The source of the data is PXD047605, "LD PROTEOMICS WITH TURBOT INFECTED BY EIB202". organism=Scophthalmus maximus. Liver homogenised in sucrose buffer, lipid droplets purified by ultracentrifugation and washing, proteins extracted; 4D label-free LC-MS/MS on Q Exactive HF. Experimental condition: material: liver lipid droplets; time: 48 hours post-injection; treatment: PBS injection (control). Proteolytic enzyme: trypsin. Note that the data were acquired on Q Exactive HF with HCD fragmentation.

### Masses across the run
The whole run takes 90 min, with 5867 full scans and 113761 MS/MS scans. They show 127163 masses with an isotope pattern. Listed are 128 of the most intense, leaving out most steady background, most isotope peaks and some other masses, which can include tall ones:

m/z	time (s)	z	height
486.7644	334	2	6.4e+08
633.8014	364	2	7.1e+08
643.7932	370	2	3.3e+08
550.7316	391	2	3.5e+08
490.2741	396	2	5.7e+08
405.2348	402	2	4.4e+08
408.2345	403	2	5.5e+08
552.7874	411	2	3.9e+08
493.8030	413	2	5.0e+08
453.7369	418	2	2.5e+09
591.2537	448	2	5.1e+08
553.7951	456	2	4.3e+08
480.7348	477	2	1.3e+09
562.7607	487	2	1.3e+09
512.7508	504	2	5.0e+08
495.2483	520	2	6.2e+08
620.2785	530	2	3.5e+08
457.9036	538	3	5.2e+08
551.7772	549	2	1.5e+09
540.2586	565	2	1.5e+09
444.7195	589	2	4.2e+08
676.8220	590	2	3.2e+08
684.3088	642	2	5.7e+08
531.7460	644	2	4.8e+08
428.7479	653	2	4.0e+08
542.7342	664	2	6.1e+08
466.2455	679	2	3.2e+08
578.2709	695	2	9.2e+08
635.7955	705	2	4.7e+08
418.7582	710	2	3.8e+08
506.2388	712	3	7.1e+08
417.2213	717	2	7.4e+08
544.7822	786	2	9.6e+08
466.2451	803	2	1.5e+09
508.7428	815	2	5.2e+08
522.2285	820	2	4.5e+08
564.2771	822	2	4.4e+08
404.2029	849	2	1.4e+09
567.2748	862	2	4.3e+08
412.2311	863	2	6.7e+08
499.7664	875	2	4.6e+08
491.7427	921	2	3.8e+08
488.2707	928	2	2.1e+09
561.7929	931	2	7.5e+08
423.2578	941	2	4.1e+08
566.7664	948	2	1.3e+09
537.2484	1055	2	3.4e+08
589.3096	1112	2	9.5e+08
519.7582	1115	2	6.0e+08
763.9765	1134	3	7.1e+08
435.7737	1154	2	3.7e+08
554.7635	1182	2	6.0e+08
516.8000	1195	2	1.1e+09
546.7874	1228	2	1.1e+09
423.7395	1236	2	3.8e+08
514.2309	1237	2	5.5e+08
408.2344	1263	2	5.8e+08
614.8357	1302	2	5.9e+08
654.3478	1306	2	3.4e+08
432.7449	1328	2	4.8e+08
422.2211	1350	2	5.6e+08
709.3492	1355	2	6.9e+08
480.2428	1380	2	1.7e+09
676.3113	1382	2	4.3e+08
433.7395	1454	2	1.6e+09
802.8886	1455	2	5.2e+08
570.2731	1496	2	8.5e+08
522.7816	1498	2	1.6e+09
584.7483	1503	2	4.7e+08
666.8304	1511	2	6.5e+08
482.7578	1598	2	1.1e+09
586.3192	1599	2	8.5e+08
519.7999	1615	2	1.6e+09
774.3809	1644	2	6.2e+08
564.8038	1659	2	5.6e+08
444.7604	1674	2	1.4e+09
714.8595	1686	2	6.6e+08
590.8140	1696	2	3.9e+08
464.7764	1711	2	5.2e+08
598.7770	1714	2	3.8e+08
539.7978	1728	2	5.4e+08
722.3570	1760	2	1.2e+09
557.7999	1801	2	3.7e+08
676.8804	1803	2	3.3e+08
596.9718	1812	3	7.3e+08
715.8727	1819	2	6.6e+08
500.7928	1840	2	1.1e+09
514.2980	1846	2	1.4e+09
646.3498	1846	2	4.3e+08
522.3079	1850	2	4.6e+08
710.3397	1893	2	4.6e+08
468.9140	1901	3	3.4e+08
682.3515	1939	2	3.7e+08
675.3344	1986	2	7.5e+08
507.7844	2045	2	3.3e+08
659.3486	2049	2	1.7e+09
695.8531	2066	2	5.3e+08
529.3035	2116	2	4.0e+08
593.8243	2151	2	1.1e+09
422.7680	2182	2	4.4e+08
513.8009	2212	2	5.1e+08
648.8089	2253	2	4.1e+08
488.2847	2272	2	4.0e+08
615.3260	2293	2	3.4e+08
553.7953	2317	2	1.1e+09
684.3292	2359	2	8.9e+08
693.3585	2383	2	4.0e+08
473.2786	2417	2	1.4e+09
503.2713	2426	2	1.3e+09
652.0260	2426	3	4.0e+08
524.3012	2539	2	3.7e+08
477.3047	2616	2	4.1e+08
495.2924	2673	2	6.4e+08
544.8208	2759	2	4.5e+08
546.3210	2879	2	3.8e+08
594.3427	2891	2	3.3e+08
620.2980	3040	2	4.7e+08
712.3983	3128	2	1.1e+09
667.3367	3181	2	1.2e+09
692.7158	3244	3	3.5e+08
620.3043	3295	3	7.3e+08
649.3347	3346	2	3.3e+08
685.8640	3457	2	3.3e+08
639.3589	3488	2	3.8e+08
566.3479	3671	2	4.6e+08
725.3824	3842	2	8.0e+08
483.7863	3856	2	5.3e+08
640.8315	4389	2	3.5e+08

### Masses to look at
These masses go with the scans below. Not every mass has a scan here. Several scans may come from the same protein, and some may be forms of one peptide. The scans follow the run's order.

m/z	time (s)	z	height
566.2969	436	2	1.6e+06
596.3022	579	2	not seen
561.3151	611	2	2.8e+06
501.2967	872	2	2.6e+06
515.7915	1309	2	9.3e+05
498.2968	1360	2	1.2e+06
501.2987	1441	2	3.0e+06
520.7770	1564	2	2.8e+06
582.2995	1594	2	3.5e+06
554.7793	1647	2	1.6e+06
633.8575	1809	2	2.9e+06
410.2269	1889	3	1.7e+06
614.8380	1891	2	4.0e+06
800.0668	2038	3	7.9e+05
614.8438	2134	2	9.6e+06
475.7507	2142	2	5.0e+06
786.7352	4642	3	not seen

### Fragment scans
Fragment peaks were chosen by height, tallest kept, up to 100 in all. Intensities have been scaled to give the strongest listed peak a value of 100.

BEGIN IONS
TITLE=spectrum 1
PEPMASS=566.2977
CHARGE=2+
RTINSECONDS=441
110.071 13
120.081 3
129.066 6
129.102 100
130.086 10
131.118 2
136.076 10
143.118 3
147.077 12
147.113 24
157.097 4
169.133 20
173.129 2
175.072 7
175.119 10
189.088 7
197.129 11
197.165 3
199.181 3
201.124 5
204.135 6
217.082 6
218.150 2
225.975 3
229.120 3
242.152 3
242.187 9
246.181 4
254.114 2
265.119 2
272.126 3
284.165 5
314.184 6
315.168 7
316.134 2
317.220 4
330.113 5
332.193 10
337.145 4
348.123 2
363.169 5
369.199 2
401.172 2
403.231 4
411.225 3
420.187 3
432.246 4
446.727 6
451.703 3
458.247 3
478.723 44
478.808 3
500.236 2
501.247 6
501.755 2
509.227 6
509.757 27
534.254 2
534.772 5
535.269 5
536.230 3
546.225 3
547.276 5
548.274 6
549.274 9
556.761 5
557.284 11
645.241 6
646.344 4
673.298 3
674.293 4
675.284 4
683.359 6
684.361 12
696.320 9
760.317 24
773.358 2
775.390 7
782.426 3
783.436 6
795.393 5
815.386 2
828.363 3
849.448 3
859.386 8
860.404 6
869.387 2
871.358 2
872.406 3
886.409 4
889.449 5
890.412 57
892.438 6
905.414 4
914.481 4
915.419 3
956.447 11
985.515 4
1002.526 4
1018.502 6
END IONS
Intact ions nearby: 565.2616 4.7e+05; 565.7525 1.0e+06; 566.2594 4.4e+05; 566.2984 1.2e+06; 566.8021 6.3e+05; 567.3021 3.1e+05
Peptide: LKDEVDDAVK (99%)
Source protein: Putative plectin-like (SMAX5B_009567, A0A2U9AZA5)
Matched peaks:
- y1, 147.113
- y2, 246.181
- y3, 317.220
- y4, 432.246
- y5, 547.276
- y6, 646.344
- y7, 775.390
- y8, 890.412
- y9, 1018.502
- y9^2, 509.757
- b2, 242.187
- b7, 815.386
- b8, 886.409
- y1-H2O, 129.102
- y1-NH3, 130.086
- y8-H2O, 872.406
- y9-NH3^2, 501.247
- b5-H2O^2, 284.165
- b8-NH3, 869.387
- precursor-H2O^2, 557.284
Likely co-fragmented peptide: DTMVNTVGHR (2+), giving y1 175.119, b2 217.082, b3 348.123, y3 369.199, y6 683.359, y7 782.426

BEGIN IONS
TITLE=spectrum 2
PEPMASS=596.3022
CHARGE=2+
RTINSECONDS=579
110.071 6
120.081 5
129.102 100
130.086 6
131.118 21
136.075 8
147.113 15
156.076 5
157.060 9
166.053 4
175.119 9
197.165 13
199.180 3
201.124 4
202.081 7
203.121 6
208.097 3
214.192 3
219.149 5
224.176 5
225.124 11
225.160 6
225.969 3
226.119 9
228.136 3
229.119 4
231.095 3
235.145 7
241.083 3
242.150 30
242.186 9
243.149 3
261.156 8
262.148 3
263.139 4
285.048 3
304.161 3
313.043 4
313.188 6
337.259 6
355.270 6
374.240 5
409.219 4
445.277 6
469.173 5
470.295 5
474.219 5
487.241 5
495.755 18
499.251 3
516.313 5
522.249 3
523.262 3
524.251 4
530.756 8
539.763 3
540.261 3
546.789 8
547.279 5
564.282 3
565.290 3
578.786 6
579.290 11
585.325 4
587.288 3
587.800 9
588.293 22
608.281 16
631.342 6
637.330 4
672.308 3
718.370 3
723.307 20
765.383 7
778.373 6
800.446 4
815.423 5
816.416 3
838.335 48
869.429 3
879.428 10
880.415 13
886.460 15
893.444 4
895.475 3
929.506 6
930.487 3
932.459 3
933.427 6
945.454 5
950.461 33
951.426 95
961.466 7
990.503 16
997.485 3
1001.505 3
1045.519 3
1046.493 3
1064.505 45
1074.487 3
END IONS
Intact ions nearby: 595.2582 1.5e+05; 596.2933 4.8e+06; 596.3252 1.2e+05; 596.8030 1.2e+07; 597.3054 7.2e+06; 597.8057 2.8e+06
Peptide: LQATM[Oxidation]DAALNK (90%)
Source protein: Putative plectin-like (SMAX5B_009567, A0A2U9AZA5)
Matched peaks:
- y1, 147.113
- y2, 261.156
- y3, 374.240
- y4, 445.277
- y5, 516.313
- y6, 631.342
- y7, 778.373
- y8, 879.428
- y9, 950.461
- y10^2, 539.763
- b2, 242.150
- b3, 313.188
- y1-H2O, 129.102
- y1-NH3, 130.086
- y8-CH4SO, 815.423
- y9-CH4SO, 886.460
- y9-H2O, 932.459
- y9-NH3, 933.427
- y10-H2O^2, 530.756
- b2-NH3, 225.124
- y10^2+i, 540.261
Likely co-fragmented peptide: KLIDDTNMSR (2+), giving y1 175.119, b2 242.186, b3 355.270, b4 470.295, b5 585.325, y5 608.281, y6 723.307, y7 838.335, y8 951.426, y9 1064.505

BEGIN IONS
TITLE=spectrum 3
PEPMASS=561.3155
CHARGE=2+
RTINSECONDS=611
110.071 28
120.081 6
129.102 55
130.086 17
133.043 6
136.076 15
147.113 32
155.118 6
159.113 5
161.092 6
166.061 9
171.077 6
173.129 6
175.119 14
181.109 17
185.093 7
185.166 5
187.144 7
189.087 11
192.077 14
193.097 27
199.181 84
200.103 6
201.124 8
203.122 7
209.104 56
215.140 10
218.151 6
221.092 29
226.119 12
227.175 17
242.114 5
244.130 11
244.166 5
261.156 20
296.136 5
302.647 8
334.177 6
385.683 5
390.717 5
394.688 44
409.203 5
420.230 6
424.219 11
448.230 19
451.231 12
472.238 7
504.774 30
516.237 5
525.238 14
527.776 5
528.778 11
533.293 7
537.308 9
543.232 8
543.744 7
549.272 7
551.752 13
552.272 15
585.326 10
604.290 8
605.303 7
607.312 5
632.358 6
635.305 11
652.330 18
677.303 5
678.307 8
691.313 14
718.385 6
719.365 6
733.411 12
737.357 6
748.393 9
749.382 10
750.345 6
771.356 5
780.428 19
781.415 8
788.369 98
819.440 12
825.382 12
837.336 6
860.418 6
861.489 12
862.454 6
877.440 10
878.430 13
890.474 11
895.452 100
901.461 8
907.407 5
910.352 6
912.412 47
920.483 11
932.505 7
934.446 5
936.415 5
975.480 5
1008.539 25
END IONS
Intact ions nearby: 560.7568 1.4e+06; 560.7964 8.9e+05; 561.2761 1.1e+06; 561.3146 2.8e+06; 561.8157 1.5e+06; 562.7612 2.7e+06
Peptide: IIDKDLYNK (99%)
Source protein: Putative plectin-like (SMAX5B_009567, A0A2U9AZA5)
Matched peaks:
- y1, 147.113
- y2, 261.156
- y3, 424.219
- y4, 537.308
- y5, 652.330
- y6, 780.428
- y6^2, 390.717
- y7, 895.452
- y7^2, 448.230
- y8, 1008.539
- y8^2, 504.774
- b2, 227.175
- b5, 585.326
- y1-H2O, 129.102
- y1-NH3, 130.086
- y2-NH3, 244.130
- y5-NH3, 635.305
- y7-H2O, 877.440
- y7-NH3, 878.430
- a2, 199.181
- internal IDKD, 472.238
- imm Y, 136.076
Likely co-fragmented peptide: AHSFEEC[Carbamidomethyl]LK (2+), giving b2 209.104, b3 296.136, y3 420.230, y4 549.272, y6 825.382, y7 912.412

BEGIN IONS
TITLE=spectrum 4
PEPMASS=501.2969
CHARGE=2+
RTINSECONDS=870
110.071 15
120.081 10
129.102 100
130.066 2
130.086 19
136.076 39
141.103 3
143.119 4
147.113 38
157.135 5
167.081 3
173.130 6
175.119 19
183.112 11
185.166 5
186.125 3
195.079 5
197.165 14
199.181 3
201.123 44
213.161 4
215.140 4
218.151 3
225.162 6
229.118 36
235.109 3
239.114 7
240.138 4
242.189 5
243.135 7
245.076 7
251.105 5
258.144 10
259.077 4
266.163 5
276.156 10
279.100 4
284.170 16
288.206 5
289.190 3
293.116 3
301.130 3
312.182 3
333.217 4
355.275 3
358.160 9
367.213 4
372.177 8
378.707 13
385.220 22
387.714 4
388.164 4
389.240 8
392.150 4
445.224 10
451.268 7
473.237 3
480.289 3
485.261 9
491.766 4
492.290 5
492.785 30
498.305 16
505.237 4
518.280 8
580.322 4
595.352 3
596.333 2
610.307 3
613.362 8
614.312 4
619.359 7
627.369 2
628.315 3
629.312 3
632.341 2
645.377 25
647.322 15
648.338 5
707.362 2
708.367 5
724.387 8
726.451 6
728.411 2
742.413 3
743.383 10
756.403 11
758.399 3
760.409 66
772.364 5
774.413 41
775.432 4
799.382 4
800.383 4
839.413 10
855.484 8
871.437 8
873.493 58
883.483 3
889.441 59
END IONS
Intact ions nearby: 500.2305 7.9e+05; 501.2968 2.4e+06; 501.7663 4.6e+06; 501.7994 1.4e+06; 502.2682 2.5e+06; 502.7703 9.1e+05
Peptide: KLLEEIEK (95%)
Source protein: Putative plectin-like (SMAX5B_009567, A0A2U9AZA5)
Matched peaks:
- y1, 147.113
- y2, 276.156
- y3, 389.240
- y4, 518.280
- y5, 647.322
- y6, 760.409
- y7, 873.493
- b2, 242.189
- b3, 355.275
- b5, 613.362
- b6, 726.451
- b7, 855.484
- y1-H2O, 129.102
- y1-NH3, 130.086
- y2-H2O, 258.144
- y5-H2O, 629.312
- y6-H2O, 742.413
- y6-NH3, 743.383
- b2-NH3, 225.162
- b5-H2O, 595.352
- b5-NH3, 596.333
- precursor-H2O^2, 492.290
- precursor-NH3^2, 492.785
- internal LEE, 372.177
- internal LLEE, 485.261
Likely co-fragmented peptide: LDEFITHK (2+), giving b2 229.118, y2 284.170, b3 358.160, y3 385.220, y4 498.305, y5 645.377, y6 774.413, y7 889.441

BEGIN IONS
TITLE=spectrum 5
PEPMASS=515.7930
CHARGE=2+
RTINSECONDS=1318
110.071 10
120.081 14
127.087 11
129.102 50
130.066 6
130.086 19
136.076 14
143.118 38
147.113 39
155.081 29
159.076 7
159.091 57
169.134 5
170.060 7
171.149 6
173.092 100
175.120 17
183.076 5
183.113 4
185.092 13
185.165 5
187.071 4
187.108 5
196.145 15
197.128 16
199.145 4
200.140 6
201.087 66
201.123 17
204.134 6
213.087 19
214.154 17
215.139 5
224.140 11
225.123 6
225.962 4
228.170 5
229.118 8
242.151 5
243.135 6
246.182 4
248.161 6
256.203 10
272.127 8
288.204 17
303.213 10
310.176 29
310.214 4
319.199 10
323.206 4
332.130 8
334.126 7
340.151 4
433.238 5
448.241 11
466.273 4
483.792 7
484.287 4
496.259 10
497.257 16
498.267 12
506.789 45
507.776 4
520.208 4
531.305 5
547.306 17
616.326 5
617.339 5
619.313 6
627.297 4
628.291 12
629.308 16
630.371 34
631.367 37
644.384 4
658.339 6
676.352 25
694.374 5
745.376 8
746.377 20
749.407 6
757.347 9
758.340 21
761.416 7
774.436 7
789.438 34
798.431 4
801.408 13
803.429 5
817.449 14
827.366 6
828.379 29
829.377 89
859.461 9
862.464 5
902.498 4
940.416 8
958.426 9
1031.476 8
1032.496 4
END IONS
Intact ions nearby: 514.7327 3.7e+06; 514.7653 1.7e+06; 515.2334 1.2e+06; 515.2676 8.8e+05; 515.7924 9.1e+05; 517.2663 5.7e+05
Peptide: QLLEVEATK (99%)
Source protein: Putative plectin-like (SMAX5B_009567, A0A2U9AZA5)
Matched peaks:
- y1, 147.113
- y2, 248.161
- y3, 319.199
- y4, 448.241
- y5, 547.306
- y6, 676.352
- y7, 789.438
- b2, 242.151
- y1-H2O, 129.102
- y1-NH3, 130.086
- y6-H2O, 658.339
- b2-H2O, 224.140
- b2-NH3, 225.123
- b6-H2O, 694.374
- a2, 214.154
- precursor-H2O^2, 506.789

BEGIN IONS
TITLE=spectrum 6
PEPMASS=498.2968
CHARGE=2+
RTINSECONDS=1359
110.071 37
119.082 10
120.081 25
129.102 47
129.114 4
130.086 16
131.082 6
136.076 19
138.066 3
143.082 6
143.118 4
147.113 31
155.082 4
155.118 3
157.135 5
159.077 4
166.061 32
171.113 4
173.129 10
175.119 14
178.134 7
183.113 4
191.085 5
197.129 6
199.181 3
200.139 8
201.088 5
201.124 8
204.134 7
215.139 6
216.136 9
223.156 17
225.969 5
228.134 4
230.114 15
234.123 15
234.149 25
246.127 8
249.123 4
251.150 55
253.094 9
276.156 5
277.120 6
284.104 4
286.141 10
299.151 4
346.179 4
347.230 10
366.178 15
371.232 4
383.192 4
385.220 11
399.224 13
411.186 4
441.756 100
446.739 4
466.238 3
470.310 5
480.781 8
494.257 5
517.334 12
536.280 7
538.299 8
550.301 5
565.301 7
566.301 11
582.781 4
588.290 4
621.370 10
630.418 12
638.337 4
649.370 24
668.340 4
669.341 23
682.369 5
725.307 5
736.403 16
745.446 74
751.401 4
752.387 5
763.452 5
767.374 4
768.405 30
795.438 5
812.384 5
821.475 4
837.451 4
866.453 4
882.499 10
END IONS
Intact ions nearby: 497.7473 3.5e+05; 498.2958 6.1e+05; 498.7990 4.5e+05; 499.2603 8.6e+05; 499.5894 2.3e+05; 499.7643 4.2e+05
Peptide: LHDIGLLSK (99%)
Source protein: Putative plectin-like (SMAX5B_009567, A0A2U9AZA5)
Matched peaks:
- y1, 147.113
- y3, 347.230
- y5, 517.334
- y6, 630.418
- y7, 745.446
- y8, 882.499
- y8^2, 441.756
- b2, 251.150
- b3, 366.178
- b5, 536.280
- b6, 649.370
- y1-H2O, 129.102
- y1-NH3, 130.086
- y2-H2O, 216.136
- a2, 223.156
- a6, 621.370
- internal IG-CO, 143.118
- internal IG, 171.113
- internal LS-CO, 173.129
- internal LS-H2O, 183.113
- internal LS, 201.124
- internal HD, 253.094
- internal DIG, 286.141
- internal DIGL, 399.224
- imm H, 110.071

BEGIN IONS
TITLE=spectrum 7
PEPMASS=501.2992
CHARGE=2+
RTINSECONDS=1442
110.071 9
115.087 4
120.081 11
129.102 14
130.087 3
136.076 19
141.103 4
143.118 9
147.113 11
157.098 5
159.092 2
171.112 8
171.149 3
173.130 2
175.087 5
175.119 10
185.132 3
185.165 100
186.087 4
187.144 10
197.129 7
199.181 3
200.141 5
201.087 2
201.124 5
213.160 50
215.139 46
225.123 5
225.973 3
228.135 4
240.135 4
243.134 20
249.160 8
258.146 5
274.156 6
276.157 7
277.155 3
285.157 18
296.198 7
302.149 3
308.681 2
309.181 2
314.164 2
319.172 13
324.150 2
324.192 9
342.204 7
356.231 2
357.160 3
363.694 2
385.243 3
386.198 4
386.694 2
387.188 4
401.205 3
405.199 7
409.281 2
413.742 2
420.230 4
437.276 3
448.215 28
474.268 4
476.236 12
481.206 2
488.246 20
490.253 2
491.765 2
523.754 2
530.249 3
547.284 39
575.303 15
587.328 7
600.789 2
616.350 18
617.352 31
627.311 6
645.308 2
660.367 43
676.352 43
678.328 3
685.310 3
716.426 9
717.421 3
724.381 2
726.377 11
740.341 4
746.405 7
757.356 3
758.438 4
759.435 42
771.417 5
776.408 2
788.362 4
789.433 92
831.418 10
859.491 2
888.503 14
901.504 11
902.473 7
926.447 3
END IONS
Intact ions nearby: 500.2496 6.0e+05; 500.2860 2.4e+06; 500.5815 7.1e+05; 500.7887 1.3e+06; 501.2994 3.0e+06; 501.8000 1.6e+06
Peptide: IVITVAEEK (99%)
Source protein: Putative plectin-like (SMAX5B_009567, A0A2U9AZA5)
Matched peaks:
- y1, 147.113
- y2, 276.157
- y3, 405.199
- y4, 476.236
- y5, 575.303
- y6, 676.352
- y7, 789.433
- y8, 888.503
- b2, 213.160
- y1-H2O, 129.102
- y1-NH3, 130.087
- y2-H2O, 258.146
- y3-H2O, 387.188
- b4-H2O, 409.281
- a2, 185.165
- internal ITVA, 385.243
- internal TVAE, 401.205
Likely co-fragmented peptide: EIVLVEGSR (2+), giving y1 175.119, b2 243.134, y3 319.172, b3 342.204, y4 448.215, y5 547.284, y6 660.367, y7 759.435

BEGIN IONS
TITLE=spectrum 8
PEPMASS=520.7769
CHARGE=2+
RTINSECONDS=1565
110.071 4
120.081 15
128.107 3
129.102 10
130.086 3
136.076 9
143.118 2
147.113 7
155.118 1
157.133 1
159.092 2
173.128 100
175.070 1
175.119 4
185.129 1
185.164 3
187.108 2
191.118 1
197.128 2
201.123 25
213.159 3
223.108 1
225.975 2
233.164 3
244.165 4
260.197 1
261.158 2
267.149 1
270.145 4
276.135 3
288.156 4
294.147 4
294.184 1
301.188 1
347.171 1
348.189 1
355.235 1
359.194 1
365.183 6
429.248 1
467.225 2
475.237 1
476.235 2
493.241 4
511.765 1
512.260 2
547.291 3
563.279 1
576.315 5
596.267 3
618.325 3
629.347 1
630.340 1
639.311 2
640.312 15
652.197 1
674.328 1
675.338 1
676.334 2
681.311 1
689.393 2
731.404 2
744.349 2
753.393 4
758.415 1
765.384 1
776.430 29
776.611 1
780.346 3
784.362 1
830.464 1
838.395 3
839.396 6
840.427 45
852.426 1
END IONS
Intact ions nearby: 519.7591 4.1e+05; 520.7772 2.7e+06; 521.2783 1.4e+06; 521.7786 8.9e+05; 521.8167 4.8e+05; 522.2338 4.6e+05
Peptide: TVSLFQAM[Oxidation]K (99%)
Source protein: Putative plectin-like (SMAX5B_009567, A0A2U9AZA5)
Matched peaks:
- y1, 147.113
- y2, 294.147
- y3, 365.183
- y4, 493.241
- y5, 640.312
- y6, 753.393
- y7, 840.427
- b2, 201.123
- b3, 288.156
- y1-H2O, 129.102
- y1-NH3, 130.086
- y3-CH4SO, 301.188
- y3-H2O, 347.171
- y4-CH4SO, 429.248
- y5-CH4SO, 576.315
- y6-CH4SO, 689.393
- y7-CH4SO, 776.430
- b3-H2O, 270.145
- a2, 173.128
- precursor-H2O^2, 511.765
- precursor-NH3^2, 512.260
- internal VS, 187.108
- internal LF-CO, 233.164
- internal LF, 261.158
- internal FQ, 276.135
- internal SLF, 348.189
- imm F, 120.081

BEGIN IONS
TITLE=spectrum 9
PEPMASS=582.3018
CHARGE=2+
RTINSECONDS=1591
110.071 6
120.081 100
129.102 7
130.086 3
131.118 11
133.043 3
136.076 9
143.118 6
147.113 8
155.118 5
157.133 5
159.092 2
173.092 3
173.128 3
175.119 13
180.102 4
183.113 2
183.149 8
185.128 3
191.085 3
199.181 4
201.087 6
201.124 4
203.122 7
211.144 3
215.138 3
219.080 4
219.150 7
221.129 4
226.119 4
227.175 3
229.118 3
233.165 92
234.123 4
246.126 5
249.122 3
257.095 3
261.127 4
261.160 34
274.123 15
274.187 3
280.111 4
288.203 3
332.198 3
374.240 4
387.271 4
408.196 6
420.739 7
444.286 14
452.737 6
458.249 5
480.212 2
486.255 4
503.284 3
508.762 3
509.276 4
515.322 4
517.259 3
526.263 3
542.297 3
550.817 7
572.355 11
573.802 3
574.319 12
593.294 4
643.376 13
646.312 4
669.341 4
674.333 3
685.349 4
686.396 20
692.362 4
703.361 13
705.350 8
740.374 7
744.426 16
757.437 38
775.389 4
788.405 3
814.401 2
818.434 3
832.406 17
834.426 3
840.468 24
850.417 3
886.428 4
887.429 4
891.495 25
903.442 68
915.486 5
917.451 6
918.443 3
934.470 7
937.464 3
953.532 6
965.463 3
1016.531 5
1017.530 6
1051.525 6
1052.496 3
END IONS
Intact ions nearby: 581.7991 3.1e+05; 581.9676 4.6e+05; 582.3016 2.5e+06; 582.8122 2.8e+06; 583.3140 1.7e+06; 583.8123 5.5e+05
Peptide: FLAEEAENLK (99%)
Source protein: Putative plectin-like (SMAX5B_009567, A0A2U9AZA5)
Matched peaks:
- y1, 147.113
- y3, 374.240
- y4, 503.284
- y5, 574.319
- y6, 703.361
- y7, 832.406
- y8, 903.442
- y9, 1016.531
- y9^2, 508.762
- b2, 261.160
- b3, 332.198
- y1-H2O, 129.102
- y1-NH3, 130.086
- y4-NH3, 486.255
- y6-H2O, 685.349
- y7-H2O, 814.401
- y7-NH3^2, 408.196
- a2, 233.165
- internal LA-CO, 157.133
- internal AE-CO, 173.092
- internal LA, 185.128
- internal AE, 201.087
- imm F, 120.081
- y9+i, 1017.530

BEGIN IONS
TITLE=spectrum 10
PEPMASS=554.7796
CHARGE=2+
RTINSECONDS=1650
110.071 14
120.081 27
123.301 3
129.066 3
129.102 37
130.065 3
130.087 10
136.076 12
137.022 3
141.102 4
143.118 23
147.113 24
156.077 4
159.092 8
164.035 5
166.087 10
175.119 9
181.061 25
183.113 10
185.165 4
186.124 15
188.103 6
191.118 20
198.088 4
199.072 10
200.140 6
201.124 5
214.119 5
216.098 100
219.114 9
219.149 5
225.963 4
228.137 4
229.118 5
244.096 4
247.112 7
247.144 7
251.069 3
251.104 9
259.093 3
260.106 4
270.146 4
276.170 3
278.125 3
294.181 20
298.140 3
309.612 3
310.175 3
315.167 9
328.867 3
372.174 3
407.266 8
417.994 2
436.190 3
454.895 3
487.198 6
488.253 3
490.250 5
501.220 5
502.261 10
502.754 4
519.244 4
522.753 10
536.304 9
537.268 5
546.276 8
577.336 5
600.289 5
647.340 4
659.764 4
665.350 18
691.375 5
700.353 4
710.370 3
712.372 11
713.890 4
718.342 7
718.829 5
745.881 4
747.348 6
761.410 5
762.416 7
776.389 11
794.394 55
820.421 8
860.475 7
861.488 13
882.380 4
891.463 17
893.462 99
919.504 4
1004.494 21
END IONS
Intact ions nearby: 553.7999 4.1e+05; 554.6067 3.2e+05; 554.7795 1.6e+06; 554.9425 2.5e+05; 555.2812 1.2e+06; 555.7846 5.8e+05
Peptide: SQVEEELFK (99%)
Source protein: Putative plectin-like (SMAX5B_009567, A0A2U9AZA5)
Matched peaks:
- y1, 147.113
- y2, 294.181
- y3, 407.266
- y4, 536.304
- y5, 665.350
- y6, 794.394
- y7, 893.462
- b2, 216.098
- b3, 315.167
- y1-H2O, 129.102
- y1-NH3, 130.087
- y2-H2O, 276.170
- y5-H2O, 647.340
- y6-H2O, 776.389
- y8-NH3, 1004.494
- y8-H2O^2, 502.261
- y8-NH3^2, 502.754
- b2-H2O, 198.088
- b2-NH3, 199.072
- b3-NH3, 298.140
- a2, 188.103
- internal VE-CO, 201.124
- internal VE, 229.118
- internal EE, 259.093
- internal EEL, 372.174
- internal EEEL, 501.220
- internal EELF, 519.244
- imm F, 120.081

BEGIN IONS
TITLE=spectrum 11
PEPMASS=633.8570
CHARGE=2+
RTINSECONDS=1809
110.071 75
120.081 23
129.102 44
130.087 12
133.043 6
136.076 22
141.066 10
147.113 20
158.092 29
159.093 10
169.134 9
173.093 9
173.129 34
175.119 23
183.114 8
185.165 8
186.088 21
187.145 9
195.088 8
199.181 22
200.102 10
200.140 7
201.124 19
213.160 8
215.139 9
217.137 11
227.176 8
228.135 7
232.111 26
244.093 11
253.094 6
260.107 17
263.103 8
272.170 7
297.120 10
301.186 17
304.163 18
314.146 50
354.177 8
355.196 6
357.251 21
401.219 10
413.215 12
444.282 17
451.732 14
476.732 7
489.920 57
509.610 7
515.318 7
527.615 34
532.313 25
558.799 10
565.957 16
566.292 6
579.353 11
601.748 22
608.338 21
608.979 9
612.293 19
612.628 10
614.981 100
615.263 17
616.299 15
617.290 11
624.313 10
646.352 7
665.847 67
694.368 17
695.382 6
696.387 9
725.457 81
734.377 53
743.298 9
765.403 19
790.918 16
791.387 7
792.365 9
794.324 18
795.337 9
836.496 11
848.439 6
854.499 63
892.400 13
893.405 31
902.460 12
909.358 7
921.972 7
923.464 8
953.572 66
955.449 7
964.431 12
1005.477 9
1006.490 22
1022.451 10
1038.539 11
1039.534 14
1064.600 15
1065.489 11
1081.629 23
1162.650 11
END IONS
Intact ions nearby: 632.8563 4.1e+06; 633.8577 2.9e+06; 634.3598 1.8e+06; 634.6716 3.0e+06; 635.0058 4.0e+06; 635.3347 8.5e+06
Peptide: NAQVEPLASPLK (99%)
Source protein: Putative plectin-like (SMAX5B_009567, A0A2U9AZA5)
Matched peaks:
- y1, 147.113
- y3, 357.251
- y4, 444.282
- y5, 515.318
- y7, 725.457
- y8, 854.499
- y9, 953.572
- y10, 1081.629
- b2, 186.088
- b3, 314.146
- b4, 413.215
- y1-H2O, 129.102
- y1-NH3, 130.087
- y8-H2O, 836.496
- y10-NH3, 1064.600
- y10-H2O^2, 532.313
- b3-NH3, 297.120
- b7-H2O, 734.377
- a2, 158.092
- internal PLASPL, 579.353

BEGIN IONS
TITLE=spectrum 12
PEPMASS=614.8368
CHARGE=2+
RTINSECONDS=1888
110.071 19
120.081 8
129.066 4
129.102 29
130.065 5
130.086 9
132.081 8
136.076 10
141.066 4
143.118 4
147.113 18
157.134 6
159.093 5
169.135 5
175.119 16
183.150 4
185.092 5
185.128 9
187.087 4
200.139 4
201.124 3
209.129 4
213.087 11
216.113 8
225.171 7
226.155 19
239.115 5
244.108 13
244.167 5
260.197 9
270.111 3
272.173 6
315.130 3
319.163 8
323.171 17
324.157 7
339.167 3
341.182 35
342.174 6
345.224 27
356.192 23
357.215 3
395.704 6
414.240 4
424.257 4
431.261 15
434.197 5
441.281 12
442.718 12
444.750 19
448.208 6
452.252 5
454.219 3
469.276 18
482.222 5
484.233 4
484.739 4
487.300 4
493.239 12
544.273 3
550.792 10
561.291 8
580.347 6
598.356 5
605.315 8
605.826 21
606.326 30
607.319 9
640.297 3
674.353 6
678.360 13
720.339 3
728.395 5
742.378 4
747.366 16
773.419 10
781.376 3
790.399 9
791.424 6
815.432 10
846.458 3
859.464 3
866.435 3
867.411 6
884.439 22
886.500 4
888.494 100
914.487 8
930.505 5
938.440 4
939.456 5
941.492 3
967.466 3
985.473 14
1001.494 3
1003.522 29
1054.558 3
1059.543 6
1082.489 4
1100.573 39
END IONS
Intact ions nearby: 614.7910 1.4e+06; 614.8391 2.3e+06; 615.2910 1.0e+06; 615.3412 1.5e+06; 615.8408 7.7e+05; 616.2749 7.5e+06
Peptide: KPDPLAFDGIR (99%)
Source protein: Putative plectin-like (SMAX5B_009567, A0A2U9AZA5)
Matched peaks:
- y1, 175.119
- y3, 345.224
- y5, 607.319
- y6, 678.360
- y8, 888.494
- y8^2, 444.750
- y9, 1003.522
- y10, 1100.573
- y10^2, 550.792
- b2, 226.155
- b3, 341.182
- b10, 1054.558
- b2-NH3, 209.129
- b3-H2O, 323.171
- b3-NH3, 324.157
- b8-H2O, 866.435
- precursor-NH3^2, 606.326
- internal LA-CO, 157.134
- internal PD-CO, 185.092
- internal LA, 185.128
- internal PD, 213.087
- internal PLAFD, 544.273
- imm F, 120.081

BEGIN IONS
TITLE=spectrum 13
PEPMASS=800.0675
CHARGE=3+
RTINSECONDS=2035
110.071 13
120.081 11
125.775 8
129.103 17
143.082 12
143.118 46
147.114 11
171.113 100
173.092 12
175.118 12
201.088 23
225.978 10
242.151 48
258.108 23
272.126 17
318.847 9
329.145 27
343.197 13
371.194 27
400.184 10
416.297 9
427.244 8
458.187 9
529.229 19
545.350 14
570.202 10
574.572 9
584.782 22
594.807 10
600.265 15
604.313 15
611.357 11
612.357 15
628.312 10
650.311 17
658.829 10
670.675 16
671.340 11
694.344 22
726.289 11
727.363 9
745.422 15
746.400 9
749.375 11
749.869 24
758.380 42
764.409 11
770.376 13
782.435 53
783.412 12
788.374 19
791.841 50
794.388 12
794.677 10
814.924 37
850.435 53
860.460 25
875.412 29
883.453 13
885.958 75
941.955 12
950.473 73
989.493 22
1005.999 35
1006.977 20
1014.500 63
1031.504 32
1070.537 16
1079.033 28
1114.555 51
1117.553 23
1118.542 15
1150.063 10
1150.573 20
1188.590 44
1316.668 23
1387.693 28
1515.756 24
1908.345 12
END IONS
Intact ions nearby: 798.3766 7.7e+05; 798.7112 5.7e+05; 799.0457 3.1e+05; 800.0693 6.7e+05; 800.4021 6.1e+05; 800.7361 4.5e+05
Peptide: VAAEQEAAIQAQAQEDAEELRK (99%)
Source protein: Putative plectin-like (SMAX5B_009567, A0A2U9AZA5)
Matched peaks:
- y1, 147.114
- y3, 416.297
- y4, 545.350
- y6, 745.422
- y7, 860.460
- y8, 989.493
- y9, 1117.553
- y10, 1188.590
- y10^2, 594.807
- y11, 1316.668
- y11^2, 658.829
- y12, 1387.693
- y12^2, 694.344
- y13, 1515.756
- y13^2, 758.380
- y14^2, 814.924
- y15^2, 850.435
- y16^2, 885.958
- y17^2, 950.473
- y18^2, 1014.500
- y19^2, 1079.033
- y20^2, 1114.555
- y21^2, 1150.063
- b2, 171.113
- b3, 242.151
- b4, 371.194
- b8, 770.376
- b9, 883.453
- y1-H2O, 129.103
- y11-NH3^2, 650.311
- y13-H2O^2, 749.375
- y13-NH3^2, 749.869
- y17-NH3^2, 941.955
- y18-NH3^2, 1005.999
- y19-NH3^2, 1070.537
- a2, 143.118
- a4, 343.197
- precursor-NH3^3, 794.388
- internal AA, 143.082
- internal AE-CO, 173.092
- internal AE, 201.088
- internal EQ, 258.108
- internal AAE, 272.126
- internal AEQ, 329.145
- internal AAEQ, 400.184
- internal AEQE, 458.187
- y21^2+i, 1150.573

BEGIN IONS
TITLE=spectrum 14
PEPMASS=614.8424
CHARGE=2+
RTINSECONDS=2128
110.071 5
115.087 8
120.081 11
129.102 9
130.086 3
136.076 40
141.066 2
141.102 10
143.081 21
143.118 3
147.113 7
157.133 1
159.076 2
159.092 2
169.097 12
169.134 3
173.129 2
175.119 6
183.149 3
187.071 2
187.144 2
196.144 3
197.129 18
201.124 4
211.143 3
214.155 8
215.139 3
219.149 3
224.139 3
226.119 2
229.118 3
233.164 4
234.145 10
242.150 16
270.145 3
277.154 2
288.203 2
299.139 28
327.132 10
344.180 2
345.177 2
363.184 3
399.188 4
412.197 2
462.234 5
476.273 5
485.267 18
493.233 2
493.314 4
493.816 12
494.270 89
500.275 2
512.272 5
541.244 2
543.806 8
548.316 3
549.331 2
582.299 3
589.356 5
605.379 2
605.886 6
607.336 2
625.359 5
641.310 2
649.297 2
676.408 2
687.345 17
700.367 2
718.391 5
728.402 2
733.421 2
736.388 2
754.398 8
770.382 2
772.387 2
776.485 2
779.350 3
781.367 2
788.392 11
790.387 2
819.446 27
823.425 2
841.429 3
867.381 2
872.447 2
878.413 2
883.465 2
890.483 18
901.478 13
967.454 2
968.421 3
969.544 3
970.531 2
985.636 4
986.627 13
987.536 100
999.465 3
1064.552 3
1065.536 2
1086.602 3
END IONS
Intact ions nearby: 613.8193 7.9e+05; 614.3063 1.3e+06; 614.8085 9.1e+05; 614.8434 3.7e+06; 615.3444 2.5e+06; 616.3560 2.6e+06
Peptide: AAVPATELLESK (99%)
Source protein: Putative plectin-like (SMAX5B_009567, A0A2U9AZA5)
Matched peaks:
- y1, 147.113
- y2, 234.145
- y3, 363.184
- y4, 476.273
- y5, 589.356
- y7, 819.446
- y8, 890.483
- y9, 987.536
- y9^2, 494.270
- y10, 1086.602
- y10^2, 543.806
- b2, 143.081
- b3, 242.150
- y1-H2O, 129.102
- y1-NH3, 130.086
- y3-H2O, 345.177
- y9-H2O^2, 485.267
- b3-H2O, 224.139
- b11-H2O, 1064.552
- a2, 115.087
- a3, 214.155
- internal PA-CO, 141.102
- internal PA, 169.097
- internal VP-CO, 169.134
- internal VP, 197.129
- internal PAT, 270.145
- internal TEL, 344.180
- internal PATE, 399.188
- internal PATEL, 512.272
- internal PATELL, 625.359
Likely co-fragmented peptide: YYLTPQWEK (2+), giving b2 327.132, y3 462.234, y5 687.345, y6 788.392, y7 901.478

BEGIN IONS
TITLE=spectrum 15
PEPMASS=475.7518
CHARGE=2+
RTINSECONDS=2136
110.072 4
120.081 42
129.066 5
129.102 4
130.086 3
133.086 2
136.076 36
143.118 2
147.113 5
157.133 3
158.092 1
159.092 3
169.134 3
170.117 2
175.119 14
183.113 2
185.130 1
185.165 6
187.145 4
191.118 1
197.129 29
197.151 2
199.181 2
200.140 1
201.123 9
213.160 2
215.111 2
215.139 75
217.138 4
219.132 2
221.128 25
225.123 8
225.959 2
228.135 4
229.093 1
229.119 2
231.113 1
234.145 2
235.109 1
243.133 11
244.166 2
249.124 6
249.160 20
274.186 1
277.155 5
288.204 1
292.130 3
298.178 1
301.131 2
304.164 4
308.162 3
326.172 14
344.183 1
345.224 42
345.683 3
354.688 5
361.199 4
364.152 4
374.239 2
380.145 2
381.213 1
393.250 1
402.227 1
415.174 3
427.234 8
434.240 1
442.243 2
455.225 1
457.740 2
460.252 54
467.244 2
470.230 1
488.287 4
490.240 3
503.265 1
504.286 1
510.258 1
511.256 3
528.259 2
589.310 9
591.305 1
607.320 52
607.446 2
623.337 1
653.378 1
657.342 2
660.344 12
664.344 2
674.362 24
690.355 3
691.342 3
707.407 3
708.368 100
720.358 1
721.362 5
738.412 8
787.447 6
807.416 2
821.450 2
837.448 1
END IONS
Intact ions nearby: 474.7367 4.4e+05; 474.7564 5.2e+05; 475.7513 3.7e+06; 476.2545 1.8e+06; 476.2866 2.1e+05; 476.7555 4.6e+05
Peptide: EITFDGLR (99%)
Source protein: Putative plectin-like (SMAX5B_009567, A0A2U9AZA5)
Matched peaks:
- y1, 175.119
- y2, 288.204
- y3, 345.224
- y4, 460.252
- y5, 607.320
- y5^2, 304.164
- y6, 708.368
- y6^2, 354.688
- y7, 821.450
- b2, 243.133
- b3, 344.183
- y1-NH3, 158.092
- y4-H2O, 442.243
- y5-H2O, 589.310
- y6-H2O, 690.355
- y6-NH3, 691.342
- y6-H2O^2, 345.683
- y7-H2O^2, 402.227
- b2-H2O, 225.123
- b3-H2O, 326.172
- a2, 215.139
- internal TF-CO, 221.128
- internal TF-H2O, 231.113
- internal TF, 249.124
- internal TFD, 364.152
- imm F, 120.081
Likely co-fragmented peptide: SGFAVEWR (2+), giving b3 292.130, y2 361.199, y3 490.240, y5 660.344, y6 807.416

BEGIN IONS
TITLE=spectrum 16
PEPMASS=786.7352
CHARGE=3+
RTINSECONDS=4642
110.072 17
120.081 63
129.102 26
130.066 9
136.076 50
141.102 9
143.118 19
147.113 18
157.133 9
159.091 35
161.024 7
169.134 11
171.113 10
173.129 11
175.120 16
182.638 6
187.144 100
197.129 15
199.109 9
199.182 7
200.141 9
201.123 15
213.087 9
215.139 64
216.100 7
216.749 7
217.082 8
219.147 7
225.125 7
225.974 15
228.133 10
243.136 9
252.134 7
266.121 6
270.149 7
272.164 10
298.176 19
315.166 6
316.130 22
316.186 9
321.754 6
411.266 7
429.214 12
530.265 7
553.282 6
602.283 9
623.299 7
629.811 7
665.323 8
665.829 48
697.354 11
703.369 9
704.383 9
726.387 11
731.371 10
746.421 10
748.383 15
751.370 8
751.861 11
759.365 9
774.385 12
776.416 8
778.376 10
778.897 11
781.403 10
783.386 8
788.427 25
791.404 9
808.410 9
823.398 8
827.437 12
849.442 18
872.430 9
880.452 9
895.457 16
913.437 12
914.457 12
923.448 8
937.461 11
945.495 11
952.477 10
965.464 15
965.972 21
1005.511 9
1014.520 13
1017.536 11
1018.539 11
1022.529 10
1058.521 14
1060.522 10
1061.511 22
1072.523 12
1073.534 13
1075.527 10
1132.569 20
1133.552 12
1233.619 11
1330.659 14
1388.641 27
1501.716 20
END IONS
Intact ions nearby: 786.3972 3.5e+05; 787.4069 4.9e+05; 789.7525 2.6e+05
Peptide: TITIWEIINSEYFTEDQKK (99%)
Source protein: Putative plectin-like (SMAX5B_009567, A0A2U9AZA5)
Matched peaks:
- y1, 147.113
- y6, 748.383
- y7, 895.457
- y8, 1058.521
- y11, 1388.641
- y12, 1501.716
- y12^2, 751.370
- y14^2, 872.430
- y15^2, 965.464
- y17^2, 1072.523
- b2, 215.139
- b3, 316.186
- y1-H2O, 129.102
- y5-H2O^2, 315.166
- y6-NH3, 731.371
- b2-H2O, 197.129
- b3-H2O, 298.176
- b4-H2O, 411.266
- b6-H2O, 726.387
- a2, 187.144
- internal IWE, 429.214
- imm F, 120.081
- imm Y, 136.076
- imm W, 159.091
- y15^2+i, 965.972

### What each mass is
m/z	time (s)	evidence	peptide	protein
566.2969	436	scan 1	LKDEVDDAVK	Putative plectin-like (A0A2U9AZA5)
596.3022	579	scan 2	LQATM[Oxidation]DAALNK	Putative plectin-like (A0A2U9AZA5)
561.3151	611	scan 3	IIDKDLYNK	Putative plectin-like (A0A2U9AZA5)
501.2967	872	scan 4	KLLEEIEK	Putative plectin-like (A0A2U9AZA5)
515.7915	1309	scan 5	QLLEVEATK	Putative plectin-like (A0A2U9AZA5)
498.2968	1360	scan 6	LHDIGLLSK	Putative plectin-like (A0A2U9AZA5)
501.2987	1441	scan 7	IVITVAEEK	Putative plectin-like (A0A2U9AZA5)
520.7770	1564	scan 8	TVSLFQAM[Oxidation]K	Putative plectin-like (A0A2U9AZA5)
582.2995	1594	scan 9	FLAEEAENLK	Putative plectin-like (A0A2U9AZA5)
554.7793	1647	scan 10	SQVEEELFK	Putative plectin-like (A0A2U9AZA5)
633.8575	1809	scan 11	NAQVEPLASPLK	Putative plectin-like (A0A2U9AZA5)
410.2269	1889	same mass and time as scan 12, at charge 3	KPDPLAFDGIR	Putative plectin-like (A0A2U9AZA5)
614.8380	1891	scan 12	KPDPLAFDGIR	Putative plectin-like (A0A2U9AZA5)
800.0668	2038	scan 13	VAAEQEAAIQAQAQEDAEELRK	Putative plectin-like (A0A2U9AZA5)
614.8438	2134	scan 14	AAVPATELLESK	Putative plectin-like (A0A2U9AZA5)
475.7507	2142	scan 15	EITFDGLR	Putative plectin-like (A0A2U9AZA5)
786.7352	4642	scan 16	TITIWEIINSEYFTEDQKK	Putative plectin-like (A0A2U9AZA5)

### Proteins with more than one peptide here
- Scans 1, 2, 3, 4, 5, 6, 7, 8, 9, 10, 11, 12, 13, 14, 15 and 16: 16 peptides of Putative plectin-like (SMAX5B_009567, A0A2U9AZA5). These scans cover residues 1243-1250, 1280-1291, 1777-1785, 2100-2121, 2193-2202, 2205-2213, 2246-2255, 2529-2539, 2619-2629, 2637-2645, 2898-2916, 2935-2943, 2948-2976 and 3090-3098 of its 4507 residues.